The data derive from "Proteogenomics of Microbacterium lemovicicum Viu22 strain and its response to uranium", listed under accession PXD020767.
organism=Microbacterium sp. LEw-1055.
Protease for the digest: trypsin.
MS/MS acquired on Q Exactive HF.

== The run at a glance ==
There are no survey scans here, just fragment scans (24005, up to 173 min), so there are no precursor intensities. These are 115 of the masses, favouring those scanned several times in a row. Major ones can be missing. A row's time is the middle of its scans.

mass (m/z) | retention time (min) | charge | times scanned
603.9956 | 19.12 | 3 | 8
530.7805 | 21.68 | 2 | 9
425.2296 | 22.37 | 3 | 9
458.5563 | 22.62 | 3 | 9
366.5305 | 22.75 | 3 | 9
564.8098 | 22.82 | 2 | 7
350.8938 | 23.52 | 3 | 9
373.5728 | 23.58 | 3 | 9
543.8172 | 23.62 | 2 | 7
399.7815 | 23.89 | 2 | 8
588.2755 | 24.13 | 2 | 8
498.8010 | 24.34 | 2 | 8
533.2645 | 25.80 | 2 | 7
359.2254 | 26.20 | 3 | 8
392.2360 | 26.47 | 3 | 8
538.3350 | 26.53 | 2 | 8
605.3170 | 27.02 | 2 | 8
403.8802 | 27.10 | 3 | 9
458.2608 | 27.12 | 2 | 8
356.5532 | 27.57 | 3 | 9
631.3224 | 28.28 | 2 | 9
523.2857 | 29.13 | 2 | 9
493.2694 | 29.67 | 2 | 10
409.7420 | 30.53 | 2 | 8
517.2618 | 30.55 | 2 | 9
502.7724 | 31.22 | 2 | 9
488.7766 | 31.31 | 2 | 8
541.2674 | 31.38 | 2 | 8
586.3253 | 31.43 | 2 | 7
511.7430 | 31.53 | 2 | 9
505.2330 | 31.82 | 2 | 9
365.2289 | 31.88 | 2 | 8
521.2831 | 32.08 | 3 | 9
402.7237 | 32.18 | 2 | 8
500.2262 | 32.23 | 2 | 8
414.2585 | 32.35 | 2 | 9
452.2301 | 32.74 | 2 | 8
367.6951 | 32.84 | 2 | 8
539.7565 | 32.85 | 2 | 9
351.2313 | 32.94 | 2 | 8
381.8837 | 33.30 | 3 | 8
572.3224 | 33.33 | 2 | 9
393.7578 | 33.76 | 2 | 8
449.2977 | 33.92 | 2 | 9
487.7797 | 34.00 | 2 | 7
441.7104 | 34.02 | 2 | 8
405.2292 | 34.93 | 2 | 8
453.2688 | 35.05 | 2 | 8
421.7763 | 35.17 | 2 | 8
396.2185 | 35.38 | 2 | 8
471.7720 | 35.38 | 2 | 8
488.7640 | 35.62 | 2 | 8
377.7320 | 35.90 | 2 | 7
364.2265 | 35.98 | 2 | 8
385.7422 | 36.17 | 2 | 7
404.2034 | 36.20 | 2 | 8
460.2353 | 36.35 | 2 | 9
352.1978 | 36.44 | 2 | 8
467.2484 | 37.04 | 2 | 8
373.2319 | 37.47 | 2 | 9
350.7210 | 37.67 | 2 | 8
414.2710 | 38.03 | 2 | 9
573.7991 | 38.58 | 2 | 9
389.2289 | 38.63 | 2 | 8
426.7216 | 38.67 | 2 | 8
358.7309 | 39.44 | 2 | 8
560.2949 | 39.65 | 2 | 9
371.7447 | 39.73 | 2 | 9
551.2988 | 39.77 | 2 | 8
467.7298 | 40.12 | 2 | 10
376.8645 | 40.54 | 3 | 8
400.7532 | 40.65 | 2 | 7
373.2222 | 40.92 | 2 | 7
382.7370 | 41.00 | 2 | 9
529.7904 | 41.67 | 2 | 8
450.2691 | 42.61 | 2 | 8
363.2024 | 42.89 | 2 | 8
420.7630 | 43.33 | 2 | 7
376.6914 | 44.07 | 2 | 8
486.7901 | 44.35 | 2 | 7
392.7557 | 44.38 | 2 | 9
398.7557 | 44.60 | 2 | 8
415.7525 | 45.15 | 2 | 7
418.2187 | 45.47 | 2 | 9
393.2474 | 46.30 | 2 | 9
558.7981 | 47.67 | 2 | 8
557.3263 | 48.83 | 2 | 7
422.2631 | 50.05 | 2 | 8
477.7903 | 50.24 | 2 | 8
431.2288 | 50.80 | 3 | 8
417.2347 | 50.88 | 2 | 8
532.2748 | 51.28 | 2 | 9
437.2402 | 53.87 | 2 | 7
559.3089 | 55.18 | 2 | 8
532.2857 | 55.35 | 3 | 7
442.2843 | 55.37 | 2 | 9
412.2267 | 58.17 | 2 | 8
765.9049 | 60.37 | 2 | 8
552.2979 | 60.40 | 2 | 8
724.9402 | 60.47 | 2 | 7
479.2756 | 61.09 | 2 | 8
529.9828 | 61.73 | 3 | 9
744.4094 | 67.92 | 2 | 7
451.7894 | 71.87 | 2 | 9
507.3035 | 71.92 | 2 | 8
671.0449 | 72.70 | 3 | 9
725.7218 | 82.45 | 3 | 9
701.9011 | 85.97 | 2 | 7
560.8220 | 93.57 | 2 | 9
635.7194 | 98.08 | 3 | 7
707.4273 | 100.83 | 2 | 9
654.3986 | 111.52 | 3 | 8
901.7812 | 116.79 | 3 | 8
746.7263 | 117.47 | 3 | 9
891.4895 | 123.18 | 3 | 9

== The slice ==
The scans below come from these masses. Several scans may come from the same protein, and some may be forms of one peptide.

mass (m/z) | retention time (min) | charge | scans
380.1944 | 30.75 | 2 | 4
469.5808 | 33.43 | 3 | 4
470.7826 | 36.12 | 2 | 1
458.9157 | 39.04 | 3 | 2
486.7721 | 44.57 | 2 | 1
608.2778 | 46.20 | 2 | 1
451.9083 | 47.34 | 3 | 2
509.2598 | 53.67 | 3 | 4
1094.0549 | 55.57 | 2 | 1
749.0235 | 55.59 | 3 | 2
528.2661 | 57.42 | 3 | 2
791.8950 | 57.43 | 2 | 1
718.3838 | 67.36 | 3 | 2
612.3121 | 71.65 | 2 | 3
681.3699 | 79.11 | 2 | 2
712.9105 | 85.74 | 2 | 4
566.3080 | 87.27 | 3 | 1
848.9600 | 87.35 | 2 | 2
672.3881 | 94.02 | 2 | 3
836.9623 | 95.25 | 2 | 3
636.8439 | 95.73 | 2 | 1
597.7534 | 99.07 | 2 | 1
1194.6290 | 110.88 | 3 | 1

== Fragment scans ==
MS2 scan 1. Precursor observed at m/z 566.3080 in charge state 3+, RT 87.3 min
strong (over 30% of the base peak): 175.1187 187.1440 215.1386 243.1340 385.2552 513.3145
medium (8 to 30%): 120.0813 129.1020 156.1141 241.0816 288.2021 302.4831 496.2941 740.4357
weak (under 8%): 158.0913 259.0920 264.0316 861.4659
Annotation: 175.1187 -> y(1) | 288.2021 -> y(2) | 385.2552 -> y(3) | 513.3145 -> y(4) | 740.4357 -> y(6) | 215.1386 -> b(2) | 158.0913 -> y(1)-NH3 | 187.1440 -> a(2) | 241.0816 -> int(EE-H2O) | 243.1340 -> int(LE) | 259.0920 -> int(EE)
Top candidate: TILELEEENIQPLR - 0.90

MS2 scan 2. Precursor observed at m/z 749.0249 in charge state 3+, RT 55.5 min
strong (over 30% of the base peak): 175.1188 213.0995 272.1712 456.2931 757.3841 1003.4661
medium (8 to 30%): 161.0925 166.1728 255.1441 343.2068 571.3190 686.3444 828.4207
Annotation: 175.1188 -> y(1) | 272.1712 -> y(2) | 343.2068 -> y(3) | 456.2931 -> y(4) | 571.3190 -> y(5) | 686.3444 -> y(6) | 757.3841 -> y(7) | 828.4207 -> y(8) | 1003.4661 -> b(9) | 255.1441 -> y(2)-NH3 | 161.0925 -> a(2)
Top candidate: TSTVVRDEDVEDAAADDIAPR - 0.90

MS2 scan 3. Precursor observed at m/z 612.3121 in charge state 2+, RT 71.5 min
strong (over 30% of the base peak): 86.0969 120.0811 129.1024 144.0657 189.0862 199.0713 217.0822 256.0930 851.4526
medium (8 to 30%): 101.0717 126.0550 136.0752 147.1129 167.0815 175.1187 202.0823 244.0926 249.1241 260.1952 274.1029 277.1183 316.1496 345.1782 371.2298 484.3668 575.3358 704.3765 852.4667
Annotation: 147.1129 -> y(1) | 260.1952 -> y(2) | 575.3358 -> y(5) | 704.3765 -> y(6) | 851.4526 -> y(7) | 217.0822 -> b(2) | 274.1029 -> b(3) | 129.1024 -> y(1)-H2O | 371.2298 -> y(3)-H2O | 199.0713 -> b(2)-H2O | 256.0930 -> b(3)-H2O | 189.0862 -> a(2) | 249.1241 -> int(FE-CO) | 277.1183 -> int(FE) | 316.1496 -> int(ESV) | 86.0969 -> immonium L/I | 120.0811 -> immonium F
Top candidate: DTGVFESVEIK - 0.99

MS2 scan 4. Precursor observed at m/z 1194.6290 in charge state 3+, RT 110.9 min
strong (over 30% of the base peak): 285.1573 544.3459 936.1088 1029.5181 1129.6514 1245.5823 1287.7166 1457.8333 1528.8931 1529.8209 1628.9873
Annotation: 544.3459 -> y(5) | 1129.6514 -> y(12) | 1287.7166 -> y(14) | 1457.8333 -> y(16) | 1528.8931 -> y(17) | 1029.5181 -> b(9) | 1245.5823 -> b(11) | 285.1573 -> int(VGQ)
Top candidate: TTAEEILRDTDGKVDYFVAGIGTGGTITGVGQVLK - 0.60
From: Cysteine synthase (RSA3_12600, A0A147F5J4, Microbacterium testaceum), if the peptide is right

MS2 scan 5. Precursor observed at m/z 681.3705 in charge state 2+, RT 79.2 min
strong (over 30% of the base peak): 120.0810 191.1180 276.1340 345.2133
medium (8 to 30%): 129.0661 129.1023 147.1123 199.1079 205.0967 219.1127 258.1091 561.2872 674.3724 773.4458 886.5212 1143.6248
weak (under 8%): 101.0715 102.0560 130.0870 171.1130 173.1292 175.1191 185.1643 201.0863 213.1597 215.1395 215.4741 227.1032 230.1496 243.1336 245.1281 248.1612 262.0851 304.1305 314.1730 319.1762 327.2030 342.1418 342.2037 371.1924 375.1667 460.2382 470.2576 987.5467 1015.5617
Annotation: 147.1123 -> y(1) | 248.1612 -> y(2) | 345.2133 -> y(3) | 460.2382 -> y(4) | 561.2872 -> y(5) | 674.3724 -> y(6) | 773.4458 -> y(7) | 886.5212 -> y(8) | 1015.5617 -> y(9) | 1143.6248 -> y(11) | 219.1127 -> b(2) | 276.1340 -> b(3) | 129.1023 -> y(1)-H2O | 130.0870 -> y(1)-NH3 | 230.1496 -> y(2)-H2O | 327.2030 -> y(3)-H2O | 191.1180 -> a(2) | 101.0715 -> int(GA-CO) | 129.0661 -> int(GA) | 171.1130 -> int(PT-CO) | 185.1643 -> int(LV-CO) | 199.1079 -> int(PT) | 201.0863 -> int(AE) | 205.0967 -> int(FG) | 213.1597 -> int(LV) | 215.1395 -> int(LT) | 243.1336 -> int(EL) | 258.1091 -> int(GAE) | 314.1730 -> int(AEL) | 342.2037 -> int(ELV) | 371.1924 -> int(GAEL) | 102.0560 -> immonium E | 120.0810 -> immonium F
Top candidate: AFGAELVLTDPTK - 0.99
From: Cysteine synthase (RSA3_12600, A0A147F5J4, Microbacterium testaceum)

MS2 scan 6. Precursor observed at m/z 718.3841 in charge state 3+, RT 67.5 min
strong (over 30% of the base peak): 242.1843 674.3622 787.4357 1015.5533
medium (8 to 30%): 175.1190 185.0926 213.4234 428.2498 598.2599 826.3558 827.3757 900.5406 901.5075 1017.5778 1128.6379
Annotation: 175.1190 -> y(1) | 674.3622 -> y(7) | 787.4357 -> y(8) | 900.5406 -> y(9) | 1015.5533 -> y(10) | 1128.6379 -> y(11) | 242.1843 -> b(2) | 428.2498 -> b(4) | 185.0926 -> int(PS) | 598.2599 -> int(PSFEH)
Top candidate: LKADPSFEHIDIIGGNVATR - 0.90

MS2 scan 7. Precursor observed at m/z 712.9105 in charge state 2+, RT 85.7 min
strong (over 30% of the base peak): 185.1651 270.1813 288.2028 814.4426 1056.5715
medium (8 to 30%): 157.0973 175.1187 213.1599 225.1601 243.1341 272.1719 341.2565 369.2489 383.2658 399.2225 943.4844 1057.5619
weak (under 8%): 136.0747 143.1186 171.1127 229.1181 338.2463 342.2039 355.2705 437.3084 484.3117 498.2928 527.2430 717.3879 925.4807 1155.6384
Annotation: 175.1187 -> y(1) | 288.2028 -> y(2) | 717.3879 -> y(6) | 814.4426 -> y(7) | 943.4844 -> y(8) | 1056.5715 -> y(9) | 1155.6384 -> y(10) | 157.0973 -> b(2) | 270.1813 -> b(3) | 369.2489 -> b(4) | 925.4807 -> y(8)-H2O | 341.2565 -> a(4) | 143.1186 -> int(GL-CO) | 171.1127 -> int(GL) | 185.1651 -> int(LV-CO) | 213.1599 -> int(LV) | 229.1181 -> int(LD) | 243.1341 -> int(LE) | 342.2039 -> int(VLE) | 383.2658 -> int(GLVL) | 527.2430 -> int(PSNLD)
Top candidate: VGLVLEPSNLDIR - 0.99

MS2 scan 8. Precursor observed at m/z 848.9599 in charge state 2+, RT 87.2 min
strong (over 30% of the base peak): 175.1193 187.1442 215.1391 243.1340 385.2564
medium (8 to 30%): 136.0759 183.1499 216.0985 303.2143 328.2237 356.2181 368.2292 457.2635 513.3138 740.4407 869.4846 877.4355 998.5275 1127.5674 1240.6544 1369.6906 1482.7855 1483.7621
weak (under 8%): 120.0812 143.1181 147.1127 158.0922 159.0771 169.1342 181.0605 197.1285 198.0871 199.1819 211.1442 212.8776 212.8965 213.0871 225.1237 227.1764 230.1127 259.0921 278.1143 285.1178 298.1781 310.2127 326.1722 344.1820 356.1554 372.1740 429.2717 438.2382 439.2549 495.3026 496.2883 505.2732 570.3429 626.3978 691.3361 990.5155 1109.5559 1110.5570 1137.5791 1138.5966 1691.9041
The same neutral mass as scan 1, at another charge and at about the same time. The peaks in common include scan 1's b(2), y(1), y(3), y(4) and y(6).
Annotation: 175.1193 -> y(1) | 385.2564 -> y(3) | 513.3138 -> y(4) | 626.3978 -> y(5) | 740.4407 -> y(6) | 869.4846 -> y(7) | 998.5275 -> y(8) | 1127.5674 -> y(9) | 1240.6544 -> y(10) | 1369.6906 -> y(11) | 1482.7855 -> y(12) | 215.1391 -> b(2) | 328.2237 -> b(3) | 457.2635 -> b(4) | 158.0922 -> y(1)-NH3 | 368.2292 -> y(3)-NH3 | 495.3026 -> y(4)-H2O | 496.2883 -> y(4)-NH3 | 1109.5559 -> y(9)-H2O | 197.1285 -> b(2)-H2O | 310.2127 -> b(3)-H2O | 439.2549 -> b(4)-H2O | 187.1442 -> a(2) | 429.2717 -> a(4) | 183.1499 -> int(PL-CO) | 199.1819 -> int(IL-CO) | 211.1442 -> int(PL) | 225.1237 -> int(LE-H2O) | 227.1764 -> int(IL) | 243.1340 -> int(LE) | 259.0921 -> int(EE) | 356.2181 -> int(ILE) | 372.1740 -> int(ELE) | 1110.5570 -> y(9)-H2O isotope
Top candidate: TILELEEENIQPLR - 0.99
Probably co-isolated: SQSAAYGGMPLSGTVFISVADSDKR (3+, m/z 848.75): 216.0985 -> b(2) | 303.2143 -> y(2) | 505.2732 -> y(4) | 691.3361 -> y(6) | 877.4355 -> y(8) | 990.5155 -> y(9) | 1691.9041 -> y(16)

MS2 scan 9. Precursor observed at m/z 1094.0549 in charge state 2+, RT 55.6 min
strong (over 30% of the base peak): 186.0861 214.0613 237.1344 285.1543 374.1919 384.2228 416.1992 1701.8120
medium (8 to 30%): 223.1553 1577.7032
Annotation: 237.1344 -> b(2) | 374.1919 -> b(3) | 1701.8120 -> b(15)
Top candidate: VHHLELDVDGDRTDVPELK - 0.60

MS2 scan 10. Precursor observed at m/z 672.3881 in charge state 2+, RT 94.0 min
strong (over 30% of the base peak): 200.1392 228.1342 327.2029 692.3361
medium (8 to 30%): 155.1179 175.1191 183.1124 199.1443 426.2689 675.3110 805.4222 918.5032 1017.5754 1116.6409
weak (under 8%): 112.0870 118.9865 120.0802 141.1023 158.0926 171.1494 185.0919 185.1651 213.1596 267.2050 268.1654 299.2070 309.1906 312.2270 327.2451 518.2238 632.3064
Annotation: 175.1191 -> y(1) | 692.3361 -> y(6) | 805.4222 -> y(7) | 918.5032 -> y(8) | 1017.5754 -> y(9) | 1116.6409 -> y(10) | 228.1342 -> b(2) | 327.2029 -> b(3) | 426.2689 -> b(4) | 158.0926 -> y(1)-NH3 | 675.3110 -> y(6)-NH3 | 309.1906 -> b(3)-H2O | 200.1392 -> a(2) | 299.2070 -> a(3) | 171.1494 -> int(VV-CO) | 185.0919 -> int(PS) | 185.1651 -> int(IV-CO) | 199.1443 -> int(VV) | 213.1596 -> int(IV) | 312.2270 -> int(IVV) | 518.2238 -> int(PSFGE) | 112.0870 -> immonium R-NH3 | 120.0802 -> immonium F
Top candidate: NIVVIIPSFGER - 0.99

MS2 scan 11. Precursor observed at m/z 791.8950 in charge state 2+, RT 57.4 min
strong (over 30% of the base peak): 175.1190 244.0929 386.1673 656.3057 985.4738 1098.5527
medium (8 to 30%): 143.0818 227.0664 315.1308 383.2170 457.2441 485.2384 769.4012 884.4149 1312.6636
Annotation: 175.1190 -> y(1) | 383.2170 -> y(3) | 656.3057 -> y(6) | 769.4012 -> y(7) | 884.4149 -> y(8) | 985.4738 -> y(9) | 1098.5527 -> y(10) | 1312.6636 -> y(12) | 143.0818 -> b(2) | 386.1673 -> b(4) | 485.2384 -> b(5) | 457.2441 -> a(5) | 244.0929 -> int(QD) | 315.1308 -> int(AQD)
Top candidate: AAQDVLTDISGEAHR - 0.99

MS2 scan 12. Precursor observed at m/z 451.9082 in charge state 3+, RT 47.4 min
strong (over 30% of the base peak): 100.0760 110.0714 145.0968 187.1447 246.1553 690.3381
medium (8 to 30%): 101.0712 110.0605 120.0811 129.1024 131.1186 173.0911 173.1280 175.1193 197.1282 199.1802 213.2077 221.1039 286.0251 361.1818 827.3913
Annotation: 175.1193 -> y(1) | 246.1553 -> y(2) | 361.1818 -> y(3) | 690.3381 -> y(6) | 827.3913 -> y(7) | 173.0911 -> b(2) | 145.0968 -> a(2) | 101.0712 -> immonium Q | 110.0714 -> immonium H
Top candidate: ATLLQHTLDDAR - 0.99

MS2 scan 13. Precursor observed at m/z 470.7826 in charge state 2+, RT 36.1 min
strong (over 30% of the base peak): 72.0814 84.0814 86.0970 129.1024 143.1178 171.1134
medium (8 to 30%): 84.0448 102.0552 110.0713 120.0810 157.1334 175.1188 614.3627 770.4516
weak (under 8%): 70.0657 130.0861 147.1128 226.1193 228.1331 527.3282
Annotation: 175.1188 -> y(1) | 527.3282 -> y(5) | 614.3627 -> y(6) | 770.4516 -> y(8) | 171.1134 -> b(2) | 228.1331 -> b(3) | 143.1178 -> a(2) | 70.0657 -> immonium P | 72.0814 -> immonium V | 86.0970 -> immonium L/I
Top candidate: AVGVSPAAIR - 0.99

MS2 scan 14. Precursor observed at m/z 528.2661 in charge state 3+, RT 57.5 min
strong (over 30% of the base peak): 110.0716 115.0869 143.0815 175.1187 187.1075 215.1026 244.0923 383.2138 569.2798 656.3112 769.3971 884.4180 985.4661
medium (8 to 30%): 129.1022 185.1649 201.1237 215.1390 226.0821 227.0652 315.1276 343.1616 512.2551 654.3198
Same neutral mass as scan 11, at another charge and at about the same time. The peaks in common include scan 11's b(2), y(1), y(3), y(6), y(7), y(8) and y(9).
Annotation: 175.1187 -> y(1) | 383.2138 -> y(3) | 512.2551 -> y(4) | 569.2798 -> y(5) | 656.3112 -> y(6) | 769.3971 -> y(7) | 884.4180 -> y(8) | 985.4661 -> y(9) | 143.0815 -> b(2) | 115.0869 -> a(2) | 187.1075 -> int(DV-CO) | 201.1237 -> int(IS) | 215.1026 -> int(DV) | 215.1390 -> int(LT) | 244.0923 -> int(QD) | 315.1276 -> int(AQD) | 343.1616 -> int(QDV) | 110.0716 -> immonium H
Top candidate: AAQDVLTDISGEAHR - 0.99

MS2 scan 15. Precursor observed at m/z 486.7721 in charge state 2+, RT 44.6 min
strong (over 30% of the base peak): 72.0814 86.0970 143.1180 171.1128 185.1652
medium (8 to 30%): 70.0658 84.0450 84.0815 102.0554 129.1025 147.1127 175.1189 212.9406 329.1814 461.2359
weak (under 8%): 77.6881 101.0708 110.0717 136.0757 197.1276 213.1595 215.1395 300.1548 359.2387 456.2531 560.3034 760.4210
Annotation: 147.1127 -> y(1) | 461.2359 -> y(4) | 560.3034 -> y(5) | 171.1128 -> b(2) | 300.1548 -> b(3) | 129.1025 -> y(1)-H2O | 329.1814 -> y(3)-NH3 | 143.1180 -> a(2) | 185.1652 -> int(LV-CO) | 213.1595 -> int(LV) | 72.0814 -> immonium V | 84.0450 -> immonium E-H2O | 84.0815 -> immonium K-NH3 | 86.0970 -> immonium L/I | 101.0708 -> immonium Q | 102.0554 -> immonium E
Top candidate: GLELVDQAK - 0.99

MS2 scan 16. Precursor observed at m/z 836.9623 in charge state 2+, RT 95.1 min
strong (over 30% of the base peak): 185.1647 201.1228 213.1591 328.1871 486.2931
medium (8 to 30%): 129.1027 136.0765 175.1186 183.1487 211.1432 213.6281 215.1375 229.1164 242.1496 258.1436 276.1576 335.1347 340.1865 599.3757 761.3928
Annotation: 276.1576 -> y(2) | 486.2931 -> y(4) | 599.3757 -> y(5) | 213.1591 -> b(2) | 328.1871 -> b(3) | 129.1027 -> y(1)-H2O | 258.1436 -> y(2)-H2O | 185.1647 -> a(2) | 183.1487 -> int(LP-CO) | 201.1228 -> int(DI-CO) | 211.1432 -> int(LP) | 229.1164 -> int(DI) | 335.1347 -> int(NGY) | 340.1865 -> int(ELP) | 136.0765 -> immonium Y
Top candidate: IVDINGYAVELPIEK - 0.90

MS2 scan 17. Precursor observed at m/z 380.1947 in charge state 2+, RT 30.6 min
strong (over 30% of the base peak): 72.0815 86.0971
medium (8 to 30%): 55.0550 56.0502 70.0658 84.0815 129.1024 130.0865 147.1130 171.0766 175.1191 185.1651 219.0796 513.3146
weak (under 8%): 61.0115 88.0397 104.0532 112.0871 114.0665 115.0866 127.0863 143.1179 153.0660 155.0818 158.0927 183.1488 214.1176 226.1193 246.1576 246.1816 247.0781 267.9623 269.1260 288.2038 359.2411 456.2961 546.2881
Annotation: 175.1191 -> y(1) | 246.1576 -> y(2) | 359.2411 -> y(3) | 456.2961 -> y(4) | 513.3146 -> y(5) | 247.0781 -> b(2) | 158.0927 -> y(1)-NH3 | 88.0397 -> a(1) | 219.0796 -> a(2) | 70.0658 -> immonium P | 86.0971 -> immonium L/I | 104.0532 -> immonium M | 112.0871 -> immonium R-NH3
Top candidate: DMGPIAR - 0.99

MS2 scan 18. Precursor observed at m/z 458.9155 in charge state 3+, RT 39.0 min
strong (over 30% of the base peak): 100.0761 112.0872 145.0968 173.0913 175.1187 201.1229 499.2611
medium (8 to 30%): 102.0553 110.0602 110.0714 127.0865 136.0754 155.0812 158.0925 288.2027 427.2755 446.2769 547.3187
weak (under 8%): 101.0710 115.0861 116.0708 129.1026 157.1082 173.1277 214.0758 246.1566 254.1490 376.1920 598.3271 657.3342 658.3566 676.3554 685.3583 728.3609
Annotation: 175.1187 -> y(1) | 246.1566 -> y(2) | 446.2769 -> y(4) | 547.3187 -> y(5) | 676.3554 -> y(6) | 499.2611 -> b(5) | 598.3271 -> b(6) | 157.1082 -> y(1)-H2O | 158.0925 -> y(1)-NH3 | 658.3566 -> y(6)-H2O | 102.0553 -> immonium E | 112.0872 -> immonium R-NH3
Top candidate: RGIGDVTETSIAR - 0.99

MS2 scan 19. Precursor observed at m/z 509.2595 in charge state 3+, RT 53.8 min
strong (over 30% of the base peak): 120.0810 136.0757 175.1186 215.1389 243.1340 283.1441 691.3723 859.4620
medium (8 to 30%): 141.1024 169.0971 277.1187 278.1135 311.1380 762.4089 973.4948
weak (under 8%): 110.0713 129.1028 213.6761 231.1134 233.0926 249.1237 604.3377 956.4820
Annotation: 175.1186 -> y(1) | 604.3377 -> y(5) | 691.3723 -> y(6) | 762.4089 -> y(7) | 859.4620 -> y(8) | 243.1340 -> b(2) | 956.4820 -> y(9)-NH3 | 215.1389 -> a(2) | 141.1024 -> int(PA-CO) | 169.0971 -> int(PA) | 249.1237 -> int(EF-CO) | 277.1187 -> int(EF) | 278.1135 -> int(YN) | 283.1441 -> int(FY-CO) | 311.1380 -> int(FY) | 120.0810 -> immonium F | 136.0757 -> immonium Y
Top candidate: LEFYNPASSVKDR - 0.99
From: Cysteine synthase (RSA3_12600, A0A147F5J4, Microbacterium testaceum)

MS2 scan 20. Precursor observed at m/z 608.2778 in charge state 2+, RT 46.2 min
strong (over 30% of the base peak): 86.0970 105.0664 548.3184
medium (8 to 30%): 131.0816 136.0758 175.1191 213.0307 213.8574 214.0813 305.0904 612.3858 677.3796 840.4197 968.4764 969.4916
Annotation: 175.1191 -> y(1) | 548.3184 -> y(4) | 840.4197 -> y(6) | 968.4764 -> y(8) | 305.0904 -> b(3) | 86.0970 -> immonium L/I | 136.0758 -> immonium Y
Top candidate: SC(cam)GAYEPYLR - 0.99

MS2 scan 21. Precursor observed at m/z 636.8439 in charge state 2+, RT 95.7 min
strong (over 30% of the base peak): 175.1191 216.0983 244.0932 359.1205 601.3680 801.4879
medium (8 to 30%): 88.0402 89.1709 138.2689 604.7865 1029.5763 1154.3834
Annotation: 175.1191 -> y(1) | 601.3680 -> y(5) | 801.4879 -> y(7) | 244.0932 -> b(2) | 359.1205 -> b(3) | 216.0983 -> a(2) | 88.0402 -> immonium D
Top candidate: NEDLSLAELLR - 0.99

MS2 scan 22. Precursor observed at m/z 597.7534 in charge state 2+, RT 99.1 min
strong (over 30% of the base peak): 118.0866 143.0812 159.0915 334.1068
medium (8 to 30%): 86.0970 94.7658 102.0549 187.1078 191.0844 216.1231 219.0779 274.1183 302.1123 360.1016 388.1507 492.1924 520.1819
Annotation: 118.0866 -> y(1) | 219.0779 -> b(2) | 334.1068 -> b(3) | 520.1819 -> b(4) | 191.0844 -> a(2) | 492.1924 -> a(4) | 274.1183 -> int(DW-CO) | 302.1123 -> int(DW) | 360.1016 -> int(DED) | 102.0549 -> immonium E | 159.0915 -> immonium W
Top candidate: SMDWVDEDVV - 0.90

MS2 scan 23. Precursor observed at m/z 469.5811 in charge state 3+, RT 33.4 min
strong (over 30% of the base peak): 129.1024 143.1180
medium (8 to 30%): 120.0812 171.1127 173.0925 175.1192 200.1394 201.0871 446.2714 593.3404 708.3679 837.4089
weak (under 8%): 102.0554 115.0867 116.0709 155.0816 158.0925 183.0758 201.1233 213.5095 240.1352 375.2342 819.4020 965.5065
Annotation: 175.1192 -> y(1) | 375.2342 -> y(3) | 446.2714 -> y(4) | 593.3404 -> y(5) | 708.3679 -> y(6) | 837.4089 -> y(7) | 965.5065 -> y(8) | 171.1127 -> b(2) | 158.0925 -> y(1)-NH3 | 819.4020 -> y(7)-H2O | 143.1180 -> a(2) | 155.0816 -> int(AT-H2O) | 173.0925 -> int(AT) | 183.0758 -> int(EA-H2O) | 200.1394 -> int(AK) | 201.0871 -> int(EA) | 201.1233 -> int(TV) | 102.0554 -> immonium E | 120.0812 -> immonium F
Top candidate: AVEAAKEDFATVR - 0.99
From: Ribosome-recycling factor (frr, A0A2T7W604, Microbacterium testaceum)

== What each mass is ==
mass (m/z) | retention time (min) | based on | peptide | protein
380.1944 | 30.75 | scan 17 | DMGPIAR | -
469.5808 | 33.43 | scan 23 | AVEAAKEDFATVR | frr
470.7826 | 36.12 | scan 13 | AVGVSPAAIR | -
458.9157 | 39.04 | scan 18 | RGIGDVTETSIAR | -
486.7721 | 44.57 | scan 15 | GLELVDQAK | -
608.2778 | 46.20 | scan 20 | SC(cam)GAYEPYLR | -
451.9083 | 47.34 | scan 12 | ATLLQHTLDDAR | -
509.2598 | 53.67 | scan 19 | LEFYNPASSVKDR | Cysteine synthase (A0A147F5J4)
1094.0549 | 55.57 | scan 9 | VHHLELDVDGDRTDVPELK (uncertain) | -
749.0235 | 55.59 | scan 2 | TSTVVRDEDVEDAAADDIAPR | -
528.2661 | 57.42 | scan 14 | AAQDVLTDISGEAHR | -
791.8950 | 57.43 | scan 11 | AAQDVLTDISGEAHR | -
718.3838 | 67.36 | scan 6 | LKADPSFEHIDIIGGNVATR | -
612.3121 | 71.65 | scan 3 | DTGVFESVEIK | -
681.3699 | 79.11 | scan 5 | AFGAELVLTDPTK | Cysteine synthase (A0A147F5J4)
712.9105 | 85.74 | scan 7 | VGLVLEPSNLDIR | -
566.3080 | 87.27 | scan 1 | TILELEEENIQPLR | -
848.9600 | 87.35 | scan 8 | TILELEEENIQPLR | -
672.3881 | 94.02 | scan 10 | NIVVIIPSFGER | -
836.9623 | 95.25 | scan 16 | IVDINGYAVELPIEK | -
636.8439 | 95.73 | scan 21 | NEDLSLAELLR | -
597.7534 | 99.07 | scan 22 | SMDWVDEDVV | -
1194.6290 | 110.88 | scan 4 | TTAEEILRDTDGKVDYFVAGIGTGGTITGVGQVLK (uncertain) | Cysteine synthase (A0A147F5J4), if the peptide is right

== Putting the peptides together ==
- Scans 5 and 19: 2 peptides of Cysteine synthase (RSA3_12600, A0A147F5J4, Microbacterium testaceum). These scans cover residues 35-47 and 109-121 of its 312 residues. Scan 4 may belong here too.